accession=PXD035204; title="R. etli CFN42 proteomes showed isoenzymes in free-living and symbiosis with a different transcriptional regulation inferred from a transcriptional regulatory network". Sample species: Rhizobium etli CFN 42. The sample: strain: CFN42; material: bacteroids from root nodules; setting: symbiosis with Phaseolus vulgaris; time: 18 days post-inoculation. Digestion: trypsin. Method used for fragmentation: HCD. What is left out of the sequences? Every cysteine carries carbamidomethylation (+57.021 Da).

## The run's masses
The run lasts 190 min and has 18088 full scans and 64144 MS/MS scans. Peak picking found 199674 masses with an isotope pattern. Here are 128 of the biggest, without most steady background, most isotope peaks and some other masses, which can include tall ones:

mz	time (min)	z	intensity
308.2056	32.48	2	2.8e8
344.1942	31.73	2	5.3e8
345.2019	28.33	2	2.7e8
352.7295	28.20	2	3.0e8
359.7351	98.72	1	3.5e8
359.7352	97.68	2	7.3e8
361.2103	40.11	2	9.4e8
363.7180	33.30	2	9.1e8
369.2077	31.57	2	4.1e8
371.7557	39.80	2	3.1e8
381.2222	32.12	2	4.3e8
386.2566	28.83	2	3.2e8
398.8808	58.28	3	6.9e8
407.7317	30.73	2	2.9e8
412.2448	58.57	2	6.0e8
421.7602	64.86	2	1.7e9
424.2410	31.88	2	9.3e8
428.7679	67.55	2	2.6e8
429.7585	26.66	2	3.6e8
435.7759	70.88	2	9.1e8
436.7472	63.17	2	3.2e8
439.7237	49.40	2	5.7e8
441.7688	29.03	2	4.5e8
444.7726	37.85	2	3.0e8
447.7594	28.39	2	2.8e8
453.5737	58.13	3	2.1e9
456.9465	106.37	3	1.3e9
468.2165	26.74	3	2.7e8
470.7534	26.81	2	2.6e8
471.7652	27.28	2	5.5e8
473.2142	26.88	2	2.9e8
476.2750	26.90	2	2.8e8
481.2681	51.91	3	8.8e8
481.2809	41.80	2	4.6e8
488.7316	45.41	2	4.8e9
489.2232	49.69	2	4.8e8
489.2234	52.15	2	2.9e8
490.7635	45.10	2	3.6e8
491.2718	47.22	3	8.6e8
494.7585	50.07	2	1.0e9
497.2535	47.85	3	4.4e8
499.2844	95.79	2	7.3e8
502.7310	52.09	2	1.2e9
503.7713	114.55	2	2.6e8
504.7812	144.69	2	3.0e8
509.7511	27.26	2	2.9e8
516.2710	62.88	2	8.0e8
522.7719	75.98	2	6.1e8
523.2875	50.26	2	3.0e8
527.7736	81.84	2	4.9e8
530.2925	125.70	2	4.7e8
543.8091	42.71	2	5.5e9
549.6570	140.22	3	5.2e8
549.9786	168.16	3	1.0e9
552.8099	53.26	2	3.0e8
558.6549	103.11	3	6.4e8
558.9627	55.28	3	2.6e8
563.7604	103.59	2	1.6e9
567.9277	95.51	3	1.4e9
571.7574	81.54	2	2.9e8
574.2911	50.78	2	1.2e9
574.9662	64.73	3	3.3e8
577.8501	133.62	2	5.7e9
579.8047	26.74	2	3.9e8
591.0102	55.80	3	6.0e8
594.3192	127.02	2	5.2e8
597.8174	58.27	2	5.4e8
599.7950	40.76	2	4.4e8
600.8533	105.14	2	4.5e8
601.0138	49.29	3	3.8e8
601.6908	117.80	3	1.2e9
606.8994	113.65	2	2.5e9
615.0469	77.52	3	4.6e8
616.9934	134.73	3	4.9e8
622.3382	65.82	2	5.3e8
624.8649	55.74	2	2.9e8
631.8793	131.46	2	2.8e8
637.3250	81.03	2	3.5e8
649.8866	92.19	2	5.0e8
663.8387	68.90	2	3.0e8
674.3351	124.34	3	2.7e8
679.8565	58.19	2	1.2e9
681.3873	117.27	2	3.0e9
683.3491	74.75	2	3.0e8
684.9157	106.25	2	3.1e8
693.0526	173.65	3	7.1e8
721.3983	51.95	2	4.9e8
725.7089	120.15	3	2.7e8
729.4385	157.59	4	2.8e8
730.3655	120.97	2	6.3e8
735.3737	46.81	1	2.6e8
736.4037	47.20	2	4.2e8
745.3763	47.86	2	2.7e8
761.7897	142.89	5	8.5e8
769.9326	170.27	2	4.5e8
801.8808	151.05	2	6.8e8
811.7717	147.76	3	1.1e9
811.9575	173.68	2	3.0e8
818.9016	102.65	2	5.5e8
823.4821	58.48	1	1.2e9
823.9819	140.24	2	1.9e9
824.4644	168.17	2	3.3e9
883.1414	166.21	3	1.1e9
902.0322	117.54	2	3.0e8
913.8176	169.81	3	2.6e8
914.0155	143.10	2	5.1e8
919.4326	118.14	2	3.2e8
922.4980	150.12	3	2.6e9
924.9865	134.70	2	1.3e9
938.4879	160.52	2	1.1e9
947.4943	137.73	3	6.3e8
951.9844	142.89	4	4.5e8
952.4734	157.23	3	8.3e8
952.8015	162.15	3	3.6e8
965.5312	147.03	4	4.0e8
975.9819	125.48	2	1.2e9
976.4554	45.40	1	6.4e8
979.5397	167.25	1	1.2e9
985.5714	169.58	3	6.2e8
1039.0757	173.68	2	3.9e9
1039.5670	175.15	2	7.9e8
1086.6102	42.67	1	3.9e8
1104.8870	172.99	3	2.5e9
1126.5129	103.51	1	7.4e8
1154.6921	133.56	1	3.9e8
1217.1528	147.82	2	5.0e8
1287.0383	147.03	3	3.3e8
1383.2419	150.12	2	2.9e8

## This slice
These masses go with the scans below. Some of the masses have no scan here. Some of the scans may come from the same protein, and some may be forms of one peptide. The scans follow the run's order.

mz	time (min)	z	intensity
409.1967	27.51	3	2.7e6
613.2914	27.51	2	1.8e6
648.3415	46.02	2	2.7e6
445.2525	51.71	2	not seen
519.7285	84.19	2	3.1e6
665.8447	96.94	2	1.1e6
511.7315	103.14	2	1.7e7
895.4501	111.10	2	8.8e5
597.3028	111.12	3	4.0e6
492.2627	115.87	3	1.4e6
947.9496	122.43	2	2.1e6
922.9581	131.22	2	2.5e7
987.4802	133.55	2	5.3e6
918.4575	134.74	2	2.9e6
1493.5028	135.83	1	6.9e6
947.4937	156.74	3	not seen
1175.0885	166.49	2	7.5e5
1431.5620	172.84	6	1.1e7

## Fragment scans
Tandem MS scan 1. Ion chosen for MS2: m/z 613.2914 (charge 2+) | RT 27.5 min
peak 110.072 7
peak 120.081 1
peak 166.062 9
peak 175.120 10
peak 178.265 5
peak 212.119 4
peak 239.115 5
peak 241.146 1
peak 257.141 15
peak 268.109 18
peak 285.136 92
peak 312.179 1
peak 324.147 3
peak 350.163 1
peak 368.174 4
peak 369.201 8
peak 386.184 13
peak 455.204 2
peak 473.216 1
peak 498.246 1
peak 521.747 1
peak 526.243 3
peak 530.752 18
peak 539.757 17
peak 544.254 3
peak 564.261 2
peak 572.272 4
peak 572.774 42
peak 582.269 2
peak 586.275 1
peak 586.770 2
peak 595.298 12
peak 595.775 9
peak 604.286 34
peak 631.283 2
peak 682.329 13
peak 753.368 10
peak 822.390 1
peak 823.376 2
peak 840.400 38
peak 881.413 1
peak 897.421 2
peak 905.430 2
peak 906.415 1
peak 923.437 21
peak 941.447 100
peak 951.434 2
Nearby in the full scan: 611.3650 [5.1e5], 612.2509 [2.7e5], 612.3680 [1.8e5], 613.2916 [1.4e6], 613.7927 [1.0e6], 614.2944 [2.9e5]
Explained peaks: y9+ at 941.447, b2+ at 285.136, y8+ at 840.400, precursor-H2O++ at 604.286, y9-H2O+ at 923.437, y10-H2O++ at 530.752, y10++ at 539.757, a2+ at 257.141, b3+ at 386.184, y6+ at 682.329, y5+ at 595.298, y7+ at 753.368, y1+ at 175.120, y3+ at 369.201, H immonium at 110.072, internal HT at 239.115, b3-H2O+ at 368.174, b5+ at 544.254, b6+ at 631.283, b4-H2O+ at 455.204, y8-NH3+ at 823.376, y2+ at 312.179, y8-H2O+ at 822.390, F immonium at 120.081, b4+ at 473.216, y4+ at 498.246
Putative IDs:
1. FHTSASPEGHR [firm, 99%]
Protein: Chaperone protein HtpG (htpG, Q2JZH2)

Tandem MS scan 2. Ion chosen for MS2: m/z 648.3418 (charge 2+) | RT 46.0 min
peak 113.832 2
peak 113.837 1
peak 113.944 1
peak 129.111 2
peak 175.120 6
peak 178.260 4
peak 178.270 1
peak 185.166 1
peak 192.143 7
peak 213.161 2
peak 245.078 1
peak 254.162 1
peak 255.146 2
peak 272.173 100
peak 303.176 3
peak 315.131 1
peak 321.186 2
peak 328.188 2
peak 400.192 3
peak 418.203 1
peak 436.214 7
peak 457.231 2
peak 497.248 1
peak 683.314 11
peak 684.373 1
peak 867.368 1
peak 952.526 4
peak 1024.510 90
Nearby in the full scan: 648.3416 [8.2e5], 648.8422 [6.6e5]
Explained peaks: y2+ at 272.173, b9+ at 1024.510, y1+ at 175.120, y2-NH3+ at 255.146, b6+ at 684.373, y2-H2O+ at 254.162, y4-H2O+ at 497.248
Putative IDs:
1. ILDGERPQDPR [speculative, 25%]
Protein: Chaperone protein HtpG (htpG, Q2JZH2), if the peptide is right

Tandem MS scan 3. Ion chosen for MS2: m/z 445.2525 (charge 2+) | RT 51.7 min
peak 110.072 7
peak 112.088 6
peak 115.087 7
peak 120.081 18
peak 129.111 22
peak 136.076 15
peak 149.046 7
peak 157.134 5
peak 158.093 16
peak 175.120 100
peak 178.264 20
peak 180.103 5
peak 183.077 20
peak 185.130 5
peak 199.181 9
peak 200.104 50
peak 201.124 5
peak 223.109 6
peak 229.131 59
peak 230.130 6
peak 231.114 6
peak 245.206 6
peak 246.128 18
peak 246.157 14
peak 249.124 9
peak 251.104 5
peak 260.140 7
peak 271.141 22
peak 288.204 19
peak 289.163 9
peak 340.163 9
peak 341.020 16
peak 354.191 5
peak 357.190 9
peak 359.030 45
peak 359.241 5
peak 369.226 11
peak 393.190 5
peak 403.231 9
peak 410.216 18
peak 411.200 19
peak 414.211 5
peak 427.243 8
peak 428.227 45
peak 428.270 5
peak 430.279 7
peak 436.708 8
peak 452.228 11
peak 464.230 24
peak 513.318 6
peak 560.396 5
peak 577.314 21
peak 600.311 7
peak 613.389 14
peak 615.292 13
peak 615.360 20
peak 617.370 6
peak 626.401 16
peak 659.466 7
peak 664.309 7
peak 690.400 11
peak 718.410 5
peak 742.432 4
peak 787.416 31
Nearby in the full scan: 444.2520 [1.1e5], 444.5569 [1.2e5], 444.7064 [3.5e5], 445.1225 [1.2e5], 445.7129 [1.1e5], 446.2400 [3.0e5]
Explained peaks: y1+ at 175.120, y2-NH3+ at 229.131, b2+ at 200.104, y5+ at 577.314, b2-NH3+ at 183.077, y6-CH4SO+ at 626.401, y1-NH3+ at 158.093, y2+ at 246.157, y6+ at 690.400, y5++ at 289.163, y4+ at 430.279, y5-CH4SO+ at 513.318, R-NH3 immonium at 112.088, y3+ at 359.241
Putative IDs:
1. AQLM[Oxidation]ALAR [firm, 99%]
Protein: Chaperone protein HtpG (htpG, Q2JZH2)

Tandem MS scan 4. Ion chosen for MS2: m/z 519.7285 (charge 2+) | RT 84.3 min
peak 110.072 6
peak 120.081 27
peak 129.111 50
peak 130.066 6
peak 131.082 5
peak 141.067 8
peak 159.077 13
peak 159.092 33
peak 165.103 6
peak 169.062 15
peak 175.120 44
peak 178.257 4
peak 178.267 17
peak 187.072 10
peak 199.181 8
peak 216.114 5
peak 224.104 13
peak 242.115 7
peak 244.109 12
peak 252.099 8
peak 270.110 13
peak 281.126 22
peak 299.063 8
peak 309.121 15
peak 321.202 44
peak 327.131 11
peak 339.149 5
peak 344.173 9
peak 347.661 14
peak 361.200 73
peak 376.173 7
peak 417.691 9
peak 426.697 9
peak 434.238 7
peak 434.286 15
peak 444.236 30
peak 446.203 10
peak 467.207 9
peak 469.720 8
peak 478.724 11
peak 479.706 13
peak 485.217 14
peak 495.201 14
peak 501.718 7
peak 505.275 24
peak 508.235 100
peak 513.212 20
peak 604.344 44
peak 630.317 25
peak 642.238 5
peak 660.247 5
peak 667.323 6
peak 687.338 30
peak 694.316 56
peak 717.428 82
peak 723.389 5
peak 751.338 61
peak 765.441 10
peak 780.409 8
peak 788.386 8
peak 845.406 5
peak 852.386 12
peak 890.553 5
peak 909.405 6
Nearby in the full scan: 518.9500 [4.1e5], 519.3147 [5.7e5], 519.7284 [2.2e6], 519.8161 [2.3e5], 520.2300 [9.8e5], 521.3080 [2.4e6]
Explained peaks: y3+ at 508.235, y2+ at 361.200, y5+ at 751.338, y4+ at 694.316, y1+ at 175.120, W immonium at 159.092, y5-CH4SO+ at 687.338, y3-CH4SO+ at 444.236, y4-CH4SO+ at 630.317, b5-H2O+ at 513.212, b2-H2O+ at 169.062, y4++ at 347.661, a2+ at 159.077, b3-H2O+ at 270.110, y6+ at 852.386, internal GW at 244.109, b4-H2O+ at 327.131, y7-H2O++ at 446.203, b2+ at 187.072, y6++ at 426.697, y6-H2O++ at 417.691, y2-NH3+ at 344.173, y6-CH4SO+ at 788.386, y5++ at 376.173, y7+ at 909.405, internal GW-CO at 216.114, b6-H2O+ at 660.247, y4-NH3++ at 339.149, y7-CH4SO+ at 845.406
Putative IDs:
1. EGTGWM[Oxidation]WR [firm, 99%]
Protein: NADH-quinone oxidoreductase subunit F (nuoF1, Q2K9S8)

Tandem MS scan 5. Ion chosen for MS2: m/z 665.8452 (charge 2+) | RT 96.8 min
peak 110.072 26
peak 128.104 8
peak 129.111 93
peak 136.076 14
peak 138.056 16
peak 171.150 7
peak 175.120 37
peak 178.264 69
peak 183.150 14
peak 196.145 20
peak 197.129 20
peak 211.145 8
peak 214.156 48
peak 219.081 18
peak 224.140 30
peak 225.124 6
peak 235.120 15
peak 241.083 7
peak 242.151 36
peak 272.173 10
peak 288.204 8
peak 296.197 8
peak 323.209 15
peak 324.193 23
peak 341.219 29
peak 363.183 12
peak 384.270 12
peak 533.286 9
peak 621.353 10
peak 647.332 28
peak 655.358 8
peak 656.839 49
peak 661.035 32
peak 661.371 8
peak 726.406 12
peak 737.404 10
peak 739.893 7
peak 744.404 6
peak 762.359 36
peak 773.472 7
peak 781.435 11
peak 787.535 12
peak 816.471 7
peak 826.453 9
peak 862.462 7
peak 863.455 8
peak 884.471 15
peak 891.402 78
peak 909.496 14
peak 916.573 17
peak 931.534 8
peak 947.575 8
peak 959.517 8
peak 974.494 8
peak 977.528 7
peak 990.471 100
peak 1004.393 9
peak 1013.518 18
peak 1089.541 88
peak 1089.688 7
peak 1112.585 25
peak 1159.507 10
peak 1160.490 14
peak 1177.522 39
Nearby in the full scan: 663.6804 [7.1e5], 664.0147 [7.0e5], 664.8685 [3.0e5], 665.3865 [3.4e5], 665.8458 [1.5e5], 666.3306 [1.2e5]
Explained peaks: y9+ at 990.471, y10+ at 1089.541, y8+ at 891.402, precursor-H2O++ at 656.839, a2+ at 214.156, y1+ at 175.120, b2+ at 242.151, y7+ at 762.359, b2-H2O+ at 224.140, b3+ at 341.219, y6+ at 647.332, b3-NH3+ at 324.193, b3-H2O+ at 323.209, y3+ at 363.183, y5+ at 533.286, b2-NH3+ at 225.124
Putative IDs:
1. QLVVEDNGIGMR [firm, 99%]
Protein: Chaperone protein HtpG (htpG, Q2JZH2)

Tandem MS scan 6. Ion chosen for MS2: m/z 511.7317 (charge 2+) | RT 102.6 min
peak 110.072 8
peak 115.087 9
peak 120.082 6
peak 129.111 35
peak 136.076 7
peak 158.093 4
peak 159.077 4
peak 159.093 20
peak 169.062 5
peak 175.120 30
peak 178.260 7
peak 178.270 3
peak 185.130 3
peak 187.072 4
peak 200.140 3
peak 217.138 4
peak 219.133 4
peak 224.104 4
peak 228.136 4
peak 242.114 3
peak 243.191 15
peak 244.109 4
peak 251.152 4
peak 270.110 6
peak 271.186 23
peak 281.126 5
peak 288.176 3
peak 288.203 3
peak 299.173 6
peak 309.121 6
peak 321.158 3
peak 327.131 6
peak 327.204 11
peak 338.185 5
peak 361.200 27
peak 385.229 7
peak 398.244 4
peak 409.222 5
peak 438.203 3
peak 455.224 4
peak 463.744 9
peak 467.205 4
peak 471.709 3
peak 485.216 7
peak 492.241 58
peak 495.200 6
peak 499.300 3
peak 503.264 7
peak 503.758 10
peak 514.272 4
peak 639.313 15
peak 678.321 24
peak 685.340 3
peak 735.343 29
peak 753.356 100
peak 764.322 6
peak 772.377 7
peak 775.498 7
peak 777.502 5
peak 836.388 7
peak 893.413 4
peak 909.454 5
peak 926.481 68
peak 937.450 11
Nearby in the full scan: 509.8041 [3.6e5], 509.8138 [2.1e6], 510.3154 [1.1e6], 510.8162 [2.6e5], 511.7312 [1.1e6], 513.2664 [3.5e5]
Against scan 4, the neutral mass is about 15.99 Da lighter. Shared peaks include scan 4's b2+, y1+ and y2+. Shifted by that mass: that scan's y3+ to 492.241, y4+ to 678.321, y5+ to 735.343, y6+ to 836.388, y7+ to 893.413.
Explained peaks: y3+ at 492.241, y1+ at 175.120, y5+ at 735.343, y2+ at 361.200, y4+ at 678.321, W immonium at 159.093, y6+ at 836.388, b3-H2O+ at 270.110, b4-H2O+ at 327.131, b2-H2O+ at 169.062, y7+ at 893.413, b2+ at 187.072, a2+ at 159.077, y1-NH3+ at 158.093, y7-H2O++ at 438.203
Putative IDs:
1. EGTGWMWR [firm, 99%]
Protein: NADH-quinone oxidoreductase subunit F (nuoF1, Q2K9S8)

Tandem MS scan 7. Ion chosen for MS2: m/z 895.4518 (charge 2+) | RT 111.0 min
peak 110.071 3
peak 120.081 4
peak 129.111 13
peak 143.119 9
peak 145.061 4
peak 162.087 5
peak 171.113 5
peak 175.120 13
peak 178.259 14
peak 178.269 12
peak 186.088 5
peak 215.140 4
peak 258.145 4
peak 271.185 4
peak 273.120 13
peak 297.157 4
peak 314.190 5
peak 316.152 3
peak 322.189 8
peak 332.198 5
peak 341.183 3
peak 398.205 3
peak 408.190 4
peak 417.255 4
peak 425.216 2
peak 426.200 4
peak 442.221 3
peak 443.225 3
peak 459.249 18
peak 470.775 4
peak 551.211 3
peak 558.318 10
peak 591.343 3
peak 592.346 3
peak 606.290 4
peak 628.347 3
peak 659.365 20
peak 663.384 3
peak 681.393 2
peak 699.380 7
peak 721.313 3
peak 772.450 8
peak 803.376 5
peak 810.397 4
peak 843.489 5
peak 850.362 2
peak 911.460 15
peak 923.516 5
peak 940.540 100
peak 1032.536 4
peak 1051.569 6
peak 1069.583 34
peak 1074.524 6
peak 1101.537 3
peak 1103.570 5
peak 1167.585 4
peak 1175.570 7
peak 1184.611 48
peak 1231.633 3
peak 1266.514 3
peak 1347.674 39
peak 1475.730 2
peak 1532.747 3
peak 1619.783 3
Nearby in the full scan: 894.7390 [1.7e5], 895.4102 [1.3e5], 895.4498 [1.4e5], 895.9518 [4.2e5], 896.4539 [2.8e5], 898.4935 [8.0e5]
Explained peaks: y8+ at 940.540, y10+ at 1184.611, y11+ at 1347.674, y9+ at 1069.583, y5+ at 659.365, y3+ at 459.249, internal SGQ at 273.120, y1+ at 175.120, y4+ at 558.318, a2+ at 143.119, y6+ at 772.450, y2+ at 322.189, y9-H2O+ at 1051.569, y7+ at 843.489, b2+ at 171.113, internal GQ at 186.088, y8-NH3+ at 923.516, internal LT at 215.140, y14++ at 810.397, b4-H2O+ at 297.157, b3+ at 258.145, internal SG at 145.061, b6+ at 606.290, y10-NH3+ at 1167.585, b5-NH3+ at 426.200, y8++ at 470.775, F immonium at 120.081, b5+ at 443.225, H immonium at 110.071, y13+ at 1532.747, y14+ at 1619.783, y3-NH3+ at 442.221, b7+ at 721.313, y12+ at 1475.730, b5-H2O+ at 425.216, b8+ at 850.362
Putative IDs:
1. GLSGQYDEPALTVHFR [firm, 99%]
Protein: Chaperone protein HtpG (htpG, Q2JZH2)

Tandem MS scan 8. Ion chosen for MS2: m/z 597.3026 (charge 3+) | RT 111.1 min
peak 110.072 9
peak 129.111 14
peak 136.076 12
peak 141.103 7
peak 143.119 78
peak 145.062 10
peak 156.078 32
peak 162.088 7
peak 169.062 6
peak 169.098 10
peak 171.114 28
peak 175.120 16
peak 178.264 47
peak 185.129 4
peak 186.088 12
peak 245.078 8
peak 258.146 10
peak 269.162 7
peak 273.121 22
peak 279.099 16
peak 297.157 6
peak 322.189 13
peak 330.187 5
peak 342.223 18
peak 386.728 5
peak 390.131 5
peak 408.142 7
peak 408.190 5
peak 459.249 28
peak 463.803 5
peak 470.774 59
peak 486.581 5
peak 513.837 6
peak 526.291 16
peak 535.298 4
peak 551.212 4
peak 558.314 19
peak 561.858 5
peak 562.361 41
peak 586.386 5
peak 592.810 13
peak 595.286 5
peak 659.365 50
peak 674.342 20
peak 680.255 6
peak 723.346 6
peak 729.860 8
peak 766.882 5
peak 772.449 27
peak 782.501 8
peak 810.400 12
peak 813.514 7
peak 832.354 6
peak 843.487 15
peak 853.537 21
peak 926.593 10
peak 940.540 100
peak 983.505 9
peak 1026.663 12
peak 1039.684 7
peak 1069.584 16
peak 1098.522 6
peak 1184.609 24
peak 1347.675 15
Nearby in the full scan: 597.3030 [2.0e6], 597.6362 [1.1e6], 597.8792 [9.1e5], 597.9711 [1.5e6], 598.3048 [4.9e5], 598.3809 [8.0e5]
The same neutral mass as scan 7, at another charge and at about the same time. Recurring here: that scan's y6+, y7+, y8+, y8++, y9+, y10+, y11+ and y14++.
Explained peaks: y8+ at 940.540, a2+ at 143.119, y8++ at 470.774, y5+ at 659.365, y3+ at 459.249, b2+ at 171.114, y6+ at 772.449, y10+ at 1184.609, internal SGQ at 273.121, y11++ at 674.342, y4+ at 558.314, y9+ at 1069.584, y1+ at 175.120, internal YD at 279.099, y9-H2O++ at 526.291, y11+ at 1347.675, y7+ at 843.487, y10++ at 592.810, y2+ at 322.189, internal GQ at 186.088, y14++ at 810.400, Y immonium at 136.076, internal PA at 169.098, b3+ at 258.146, internal SG at 145.062, H immonium at 110.072, internal DE at 245.078, y12-NH3++ at 729.860, internal PA-CO at 141.103, internal YDE at 408.142, b8-H2O+ at 832.354, b4-H2O+ at 297.157, y13++ at 766.882, y6++ at 386.728, internal YDE-H2O at 390.131, y5++ at 330.187, y9++ at 535.298, internal AL at 185.129
Putative IDs:
1. GLSGQYDEPALTVHFR [firm, 99%]
Protein: Chaperone protein HtpG (htpG, Q2JZH2)

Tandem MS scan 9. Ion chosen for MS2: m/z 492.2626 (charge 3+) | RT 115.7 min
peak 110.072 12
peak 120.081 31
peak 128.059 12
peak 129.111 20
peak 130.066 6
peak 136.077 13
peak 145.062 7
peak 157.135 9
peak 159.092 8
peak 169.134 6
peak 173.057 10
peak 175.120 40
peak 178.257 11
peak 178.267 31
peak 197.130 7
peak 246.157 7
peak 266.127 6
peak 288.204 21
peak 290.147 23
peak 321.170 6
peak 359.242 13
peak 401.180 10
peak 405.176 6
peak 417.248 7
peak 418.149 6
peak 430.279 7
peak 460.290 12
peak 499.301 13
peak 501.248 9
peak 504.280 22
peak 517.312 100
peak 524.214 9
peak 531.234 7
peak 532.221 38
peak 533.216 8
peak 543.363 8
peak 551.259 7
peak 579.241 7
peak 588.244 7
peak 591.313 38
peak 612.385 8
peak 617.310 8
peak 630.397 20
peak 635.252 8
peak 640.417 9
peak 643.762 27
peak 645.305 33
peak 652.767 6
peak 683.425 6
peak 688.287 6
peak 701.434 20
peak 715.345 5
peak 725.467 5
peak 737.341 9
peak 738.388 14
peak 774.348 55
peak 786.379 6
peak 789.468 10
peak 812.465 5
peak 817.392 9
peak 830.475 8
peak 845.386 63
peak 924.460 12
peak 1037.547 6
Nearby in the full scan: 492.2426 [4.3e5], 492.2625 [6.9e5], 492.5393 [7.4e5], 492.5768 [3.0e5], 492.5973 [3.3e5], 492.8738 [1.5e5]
Explained peaks: y5+ at 517.312, b7+ at 845.386, b6+ at 774.348, y1+ at 175.120, b4+ at 532.221, b5+ at 645.305, y6+ at 630.397, y7+ at 701.434, y5-H2O+ at 499.301, y3+ at 359.242, y4+ at 460.290, b2-NH3++ at 128.059, b3+ at 401.180, a7+ at 817.392, y8+ at 830.475, a5+ at 617.310, y6-H2O+ at 612.385, y2+ at 246.157, y7-H2O+ at 683.425, y8-H2O+ at 812.465
Putative IDs:
1. RDEMIEALGTIAR [firm, 99%]
Protein: Chaperone protein HtpG (htpG, Q2JZH2)
Apparently also in the isolation window: DGAGHLWFSSEIR (3+), giving b2+ at 173.057, y2+ at 288.204, y3+ at 417.248, y4+ at 504.280, b6+ at 551.259, y5+ at 591.313, b7+ at 737.341, y7+ at 924.460, y8+ at 1037.547

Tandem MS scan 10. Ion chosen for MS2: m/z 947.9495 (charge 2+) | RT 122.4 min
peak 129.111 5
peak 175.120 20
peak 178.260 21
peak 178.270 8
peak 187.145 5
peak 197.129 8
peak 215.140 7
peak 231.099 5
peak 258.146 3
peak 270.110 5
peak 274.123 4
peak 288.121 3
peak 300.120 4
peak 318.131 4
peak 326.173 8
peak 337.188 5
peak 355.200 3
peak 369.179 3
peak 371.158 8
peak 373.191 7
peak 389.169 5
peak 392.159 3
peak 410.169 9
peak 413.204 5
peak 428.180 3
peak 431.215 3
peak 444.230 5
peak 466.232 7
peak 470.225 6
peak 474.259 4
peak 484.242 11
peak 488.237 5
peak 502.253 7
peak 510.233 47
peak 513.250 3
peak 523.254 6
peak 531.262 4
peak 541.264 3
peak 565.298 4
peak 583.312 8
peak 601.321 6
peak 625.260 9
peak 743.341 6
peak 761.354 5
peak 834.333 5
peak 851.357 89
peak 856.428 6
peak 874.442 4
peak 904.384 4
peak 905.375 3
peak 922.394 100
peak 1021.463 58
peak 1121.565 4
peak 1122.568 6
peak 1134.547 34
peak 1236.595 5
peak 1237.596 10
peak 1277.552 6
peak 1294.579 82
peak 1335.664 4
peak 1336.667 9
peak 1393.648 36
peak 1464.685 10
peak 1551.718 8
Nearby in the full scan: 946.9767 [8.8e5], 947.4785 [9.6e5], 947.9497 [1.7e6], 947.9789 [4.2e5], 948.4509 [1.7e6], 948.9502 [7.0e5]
Explained peaks: y8+ at 922.394, y7+ at 851.357, y11+ at 1294.579, y9+ at 1021.463, y4+ at 510.233, y12+ at 1393.648, y10+ at 1134.547, y1+ at 175.120, b5-H2O+ at 484.242, y13+ at 1464.685, y5+ at 625.260, b6-H2O+ at 583.312, y14+ at 1551.718, b2-H2O+ at 197.129, b3-H2O+ at 326.173, internal VCL at 373.191, b5+ at 502.253, b2+ at 215.140, y11-NH3+ at 1277.552, b6+ at 601.321, b7-H2O+ at 743.341, b8-H2O+ at 856.428, internal TESA at 389.169, b7+ at 761.354, a2+ at 187.145, y7-NH3+ at 834.333, b4-H2O+ at 413.204, internal ESA-H2O at 270.110, internal AVCL at 444.230, internal TE at 231.099, internal TES-H2O at 300.120, internal CL at 274.123, internal TES at 318.131, y8-H2O+ at 904.384, b8+ at 874.442, a5+ at 474.259, y8-NH3+ at 905.375, internal SAV at 258.146, b4+ at 431.215, internal ESA at 288.121
Putative IDs:
1. LTESAVCLVAPEDGYDR [firm, 99%]
Protein: Chaperone protein HtpG (htpG, Q2JZH2)

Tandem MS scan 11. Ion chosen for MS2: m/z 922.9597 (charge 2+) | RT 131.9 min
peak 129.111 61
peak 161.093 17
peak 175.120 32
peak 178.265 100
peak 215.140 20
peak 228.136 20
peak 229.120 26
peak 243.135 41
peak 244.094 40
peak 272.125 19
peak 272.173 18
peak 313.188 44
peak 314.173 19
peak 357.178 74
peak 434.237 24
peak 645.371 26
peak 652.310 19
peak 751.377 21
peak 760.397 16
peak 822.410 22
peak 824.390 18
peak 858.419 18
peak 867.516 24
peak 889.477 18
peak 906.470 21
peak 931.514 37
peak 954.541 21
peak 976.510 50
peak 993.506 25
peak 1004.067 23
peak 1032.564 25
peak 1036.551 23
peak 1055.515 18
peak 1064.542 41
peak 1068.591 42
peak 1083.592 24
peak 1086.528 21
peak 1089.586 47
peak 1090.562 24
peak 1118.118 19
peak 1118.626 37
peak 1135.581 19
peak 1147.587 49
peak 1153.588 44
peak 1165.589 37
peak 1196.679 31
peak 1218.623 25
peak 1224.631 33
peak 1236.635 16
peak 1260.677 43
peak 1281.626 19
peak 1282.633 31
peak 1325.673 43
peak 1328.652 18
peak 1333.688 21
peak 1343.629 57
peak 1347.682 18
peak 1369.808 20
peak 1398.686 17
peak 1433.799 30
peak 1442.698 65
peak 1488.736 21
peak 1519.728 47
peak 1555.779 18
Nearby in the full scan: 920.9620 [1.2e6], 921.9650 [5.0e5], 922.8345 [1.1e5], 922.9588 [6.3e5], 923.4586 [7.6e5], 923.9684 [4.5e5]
Explained peaks: b3+ at 357.178, b14+ at 1442.698, b13+ at 1343.629, y12+ at 1153.588, y14+ at 1325.673, y13+ at 1224.631, b2+ at 229.120, y15+ at 1488.736, internal GAV at 228.136, y3-H2O+ at 272.125, internal LEA at 314.173, y12-H2O+ at 1135.581, b15+ at 1555.779, y2+ at 161.093
Putative IDs:
1. IDQYTASALDHGAVLEAA [firm, 99%]
Protein: NADH-quinone oxidoreductase subunit F (nuoF1, Q2K9S8)

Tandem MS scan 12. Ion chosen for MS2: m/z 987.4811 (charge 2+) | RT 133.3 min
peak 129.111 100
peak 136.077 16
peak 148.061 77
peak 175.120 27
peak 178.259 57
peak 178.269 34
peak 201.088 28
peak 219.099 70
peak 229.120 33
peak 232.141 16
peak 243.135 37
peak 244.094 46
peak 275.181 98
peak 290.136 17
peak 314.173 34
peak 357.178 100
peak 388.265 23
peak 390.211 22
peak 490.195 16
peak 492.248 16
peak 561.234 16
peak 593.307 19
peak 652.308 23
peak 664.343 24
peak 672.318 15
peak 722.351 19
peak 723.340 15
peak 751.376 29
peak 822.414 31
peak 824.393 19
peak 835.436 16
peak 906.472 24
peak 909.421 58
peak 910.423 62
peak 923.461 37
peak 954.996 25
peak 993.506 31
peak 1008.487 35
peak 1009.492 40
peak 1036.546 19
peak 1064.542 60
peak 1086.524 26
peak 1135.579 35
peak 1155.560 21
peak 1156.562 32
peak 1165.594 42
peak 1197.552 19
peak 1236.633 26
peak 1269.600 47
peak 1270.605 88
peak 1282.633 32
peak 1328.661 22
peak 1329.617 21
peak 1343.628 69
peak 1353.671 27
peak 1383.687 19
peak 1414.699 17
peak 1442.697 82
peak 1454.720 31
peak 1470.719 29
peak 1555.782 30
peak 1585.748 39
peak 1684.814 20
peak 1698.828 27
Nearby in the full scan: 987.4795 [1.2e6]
Compared with scan 11, this peptide measures about 129.04 Da heavier. Shared peaks include that scan's b2+, b3+, b13+, b14+ and b15+. Moved by the same mass: scan 11's y2+ to 290.136 (y3+ here), y12+ to 1282.633 (y13+ here), y13+ to 1353.671 (y14+ here), y14+ to 1454.720 (y15+ here).
Explained peaks: b3+ at 357.178, b14+ at 1442.697, y1+ at 148.061, y2+ at 219.099, b13+ at 1343.628, internal LEA at 314.173, b2+ at 229.120, y13+ at 1282.633, y15+ at 1454.720, b15+ at 1555.782, y2-H2O+ at 201.088, y14+ at 1353.671, b16+ at 1684.814, b11-H2O+ at 1197.552, y3+ at 290.136, a14+ at 1414.699, Y immonium at 136.077, b13++ at 672.318
Putative IDs:
1. IDQYTASALDHGAVLEAAE [firm, 99%]
Protein: NADH-quinone oxidoreductase subunit F (nuoF1, Q2K9S8)

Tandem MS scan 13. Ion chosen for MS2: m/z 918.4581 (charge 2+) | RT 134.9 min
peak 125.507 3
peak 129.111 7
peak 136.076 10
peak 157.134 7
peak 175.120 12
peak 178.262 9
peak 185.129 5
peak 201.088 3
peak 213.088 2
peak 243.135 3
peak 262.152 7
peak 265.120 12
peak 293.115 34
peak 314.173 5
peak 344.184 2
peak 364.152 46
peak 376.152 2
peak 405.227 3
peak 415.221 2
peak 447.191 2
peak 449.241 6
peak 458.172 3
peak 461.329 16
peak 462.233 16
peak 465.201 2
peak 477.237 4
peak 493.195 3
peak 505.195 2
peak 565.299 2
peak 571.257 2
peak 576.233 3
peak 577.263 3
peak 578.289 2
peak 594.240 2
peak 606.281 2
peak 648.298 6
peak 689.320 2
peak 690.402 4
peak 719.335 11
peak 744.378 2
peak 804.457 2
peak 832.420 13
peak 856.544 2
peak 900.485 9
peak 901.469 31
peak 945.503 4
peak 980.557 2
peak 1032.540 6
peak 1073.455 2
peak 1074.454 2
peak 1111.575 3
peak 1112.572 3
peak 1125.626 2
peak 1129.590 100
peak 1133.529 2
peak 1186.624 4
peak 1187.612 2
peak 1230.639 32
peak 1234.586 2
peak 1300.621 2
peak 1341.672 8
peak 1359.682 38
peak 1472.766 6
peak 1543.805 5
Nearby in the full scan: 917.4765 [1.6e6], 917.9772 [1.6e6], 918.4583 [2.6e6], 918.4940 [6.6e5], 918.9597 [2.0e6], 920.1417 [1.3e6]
Explained peaks: y11+ at 1129.590, b3+ at 364.152, y13+ at 1359.682, b2+ at 293.115, y12+ at 1230.639, y4+ at 462.233, y8+ at 832.420, y1+ at 175.120, a2+ at 265.120, y7+ at 719.335, Y immonium at 136.076, y13-H2O+ at 1341.672, y2+ at 262.152, internal AI-CO at 157.134, y14+ at 1472.766, a4+ at 449.241, y10+ at 1032.540, y6+ at 648.298, y15+ at 1543.805, internal EAI at 314.173, internal AI at 185.129, b4+ at 477.237, y9+ at 945.503, y5+ at 577.263, internal IE at 243.135, y11-NH3+ at 1112.572, internal EA at 201.088, y11-H2O+ at 1111.575, b6-H2O+ at 689.320, y11++ at 565.299, a5+ at 578.289, internal IET at 344.184, b5+ at 606.281, internal AIET at 415.221
Putative IDs:
1. YEAIETPSLLAADAESR [firm, 99%]
Protein: Chaperone protein HtpG (htpG, Q2JZH2)

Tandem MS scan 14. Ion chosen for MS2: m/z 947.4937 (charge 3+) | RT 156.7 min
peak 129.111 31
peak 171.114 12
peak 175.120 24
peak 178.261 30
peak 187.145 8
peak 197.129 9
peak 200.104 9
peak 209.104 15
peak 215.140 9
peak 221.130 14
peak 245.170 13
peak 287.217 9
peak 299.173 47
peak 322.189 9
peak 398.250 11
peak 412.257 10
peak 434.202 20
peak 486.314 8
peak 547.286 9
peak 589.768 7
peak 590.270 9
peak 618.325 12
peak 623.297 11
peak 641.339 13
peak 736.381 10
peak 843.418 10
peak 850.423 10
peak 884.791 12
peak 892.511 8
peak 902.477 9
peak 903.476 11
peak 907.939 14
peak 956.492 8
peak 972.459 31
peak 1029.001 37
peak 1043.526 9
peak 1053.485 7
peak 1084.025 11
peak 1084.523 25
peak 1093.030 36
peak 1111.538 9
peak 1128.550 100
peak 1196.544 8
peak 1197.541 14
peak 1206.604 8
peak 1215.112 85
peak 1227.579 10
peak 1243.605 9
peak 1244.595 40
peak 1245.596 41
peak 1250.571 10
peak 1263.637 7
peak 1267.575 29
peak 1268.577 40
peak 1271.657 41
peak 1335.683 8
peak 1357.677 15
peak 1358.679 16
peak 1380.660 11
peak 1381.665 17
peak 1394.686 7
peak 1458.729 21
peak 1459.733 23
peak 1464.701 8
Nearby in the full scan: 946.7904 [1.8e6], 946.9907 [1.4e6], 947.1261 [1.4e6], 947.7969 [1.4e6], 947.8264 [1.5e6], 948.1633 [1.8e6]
Explained peaks: nothing assigned
Putative IDs: unassigned

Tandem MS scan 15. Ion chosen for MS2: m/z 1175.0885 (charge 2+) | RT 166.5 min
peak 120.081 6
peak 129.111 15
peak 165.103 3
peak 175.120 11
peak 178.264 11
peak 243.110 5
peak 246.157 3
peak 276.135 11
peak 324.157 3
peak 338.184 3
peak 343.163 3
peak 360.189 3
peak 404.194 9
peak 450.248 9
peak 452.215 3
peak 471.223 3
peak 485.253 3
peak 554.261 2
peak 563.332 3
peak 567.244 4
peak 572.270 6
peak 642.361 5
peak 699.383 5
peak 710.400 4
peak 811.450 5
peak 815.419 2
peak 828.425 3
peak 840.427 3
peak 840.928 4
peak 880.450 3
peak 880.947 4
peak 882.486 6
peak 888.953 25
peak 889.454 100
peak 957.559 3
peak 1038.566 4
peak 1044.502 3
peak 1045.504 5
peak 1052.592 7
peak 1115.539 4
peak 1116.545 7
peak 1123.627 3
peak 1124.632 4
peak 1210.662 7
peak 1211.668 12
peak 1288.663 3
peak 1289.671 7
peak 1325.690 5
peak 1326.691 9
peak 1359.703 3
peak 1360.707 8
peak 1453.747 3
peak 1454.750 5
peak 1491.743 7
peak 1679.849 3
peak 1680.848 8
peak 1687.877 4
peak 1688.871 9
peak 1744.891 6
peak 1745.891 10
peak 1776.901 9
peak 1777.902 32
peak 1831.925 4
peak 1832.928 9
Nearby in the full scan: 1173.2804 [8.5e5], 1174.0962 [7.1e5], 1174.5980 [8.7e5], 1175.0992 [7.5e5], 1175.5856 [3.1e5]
Explained peaks: y17++ isotope at 889.454, y17+ isotope at 1777.902, y17++ at 888.953, y12+ isotope at 1211.668, y1+ at 175.120, internal GFA at 276.135, y4+ at 450.248, y13+ isotope at 1326.691, y17+ at 1776.901, y16+ isotope at 1680.848, y12+ at 1210.662, y10+ at 1052.592, F immonium at 120.081, b5+ at 572.270, y8+ at 882.486, y14+ isotope at 1454.750, y7+ at 811.450, y13+ at 1325.690, y16++ isotope at 840.928, internal PPEQD at 567.244, y11+ isotope at 1124.632, y6+ at 710.400, y16+ at 1679.849, y5+ at 563.332, internal PPEQ at 452.215, y2+ at 246.157, b4+ at 471.223, y14+ at 1453.747, internal PPE at 324.157, b3+ at 343.163, y11+ at 1123.627, y16++ at 840.427, b5-H2O+ at 554.261
Putative IDs:
1. LDNQTPPEQDSAGLATFIGFAR picked at isotope +1 [firm, 99%]
Protein: Chaperone protein HtpG (htpG, Q2JZH2)

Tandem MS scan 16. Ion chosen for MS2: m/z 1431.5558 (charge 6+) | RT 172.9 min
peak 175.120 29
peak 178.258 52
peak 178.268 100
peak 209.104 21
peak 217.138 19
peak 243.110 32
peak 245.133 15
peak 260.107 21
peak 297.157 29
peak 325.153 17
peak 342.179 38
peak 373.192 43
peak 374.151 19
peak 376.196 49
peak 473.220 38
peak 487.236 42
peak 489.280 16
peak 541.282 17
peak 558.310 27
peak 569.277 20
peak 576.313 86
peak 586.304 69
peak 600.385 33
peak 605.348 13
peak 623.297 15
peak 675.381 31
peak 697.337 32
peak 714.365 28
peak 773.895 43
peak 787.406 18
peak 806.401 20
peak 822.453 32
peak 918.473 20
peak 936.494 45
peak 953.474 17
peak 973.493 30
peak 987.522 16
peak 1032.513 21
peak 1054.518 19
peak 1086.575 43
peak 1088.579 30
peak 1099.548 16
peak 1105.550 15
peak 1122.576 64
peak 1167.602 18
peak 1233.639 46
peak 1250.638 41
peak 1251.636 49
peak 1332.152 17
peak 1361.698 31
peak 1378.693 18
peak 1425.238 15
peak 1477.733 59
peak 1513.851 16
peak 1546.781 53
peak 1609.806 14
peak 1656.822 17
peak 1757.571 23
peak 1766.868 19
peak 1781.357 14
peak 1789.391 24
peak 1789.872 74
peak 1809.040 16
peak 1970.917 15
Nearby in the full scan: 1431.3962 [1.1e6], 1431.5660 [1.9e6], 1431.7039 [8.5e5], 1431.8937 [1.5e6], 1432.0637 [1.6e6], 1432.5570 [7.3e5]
Explained peaks: nothing assigned
Putative IDs: no reliable match

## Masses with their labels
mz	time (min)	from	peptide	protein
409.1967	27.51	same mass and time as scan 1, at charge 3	FHTSASPEGHR	htpG
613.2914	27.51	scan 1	FHTSASPEGHR	htpG
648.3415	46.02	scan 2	ILDGERPQDPR (only a guess)	htpG, if the peptide is right
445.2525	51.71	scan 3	AQLM[Oxidation]ALAR	htpG
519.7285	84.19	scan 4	EGTGWM[Oxidation]WR	nuoF1
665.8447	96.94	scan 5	QLVVEDNGIGMR	htpG
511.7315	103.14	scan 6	EGTGWMWR	nuoF1
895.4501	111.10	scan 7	GLSGQYDEPALTVHFR	htpG
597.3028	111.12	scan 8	GLSGQYDEPALTVHFR	htpG
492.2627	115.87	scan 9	RDEMIEALGTIAR	htpG
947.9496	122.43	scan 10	LTESAVCLVAPEDGYDR	htpG
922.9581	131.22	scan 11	IDQYTASALDHGAVLEAA	nuoF1
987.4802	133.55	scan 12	IDQYTASALDHGAVLEAAE	nuoF1
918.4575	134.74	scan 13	YEAIETPSLLAADAESR	htpG
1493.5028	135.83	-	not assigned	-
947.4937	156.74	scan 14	not assigned	-
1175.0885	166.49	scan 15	LDNQTPPEQDSAGLATFIGFAR picked at isotope +1	htpG
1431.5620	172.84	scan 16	not assigned	-

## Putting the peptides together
- Scans 1, 3, 5, 7, 8, 9, 10, 13 and 15: 8 peptides of Chaperone protein HtpG (htpG, Q2JZH2). These scans cover residues 53-69, 80-104, 253-268, 394-412, 494-515 and 531-547 of its 630 residues. Scan 2 may belong here too.
- Scans 4, 6, 11 and 12: 3 peptides of NADH-quinone oxidoreductase subunit F (nuoF1, Q2K9S8). These scans cover residues 353-360 and 416-434 of its 434 residues.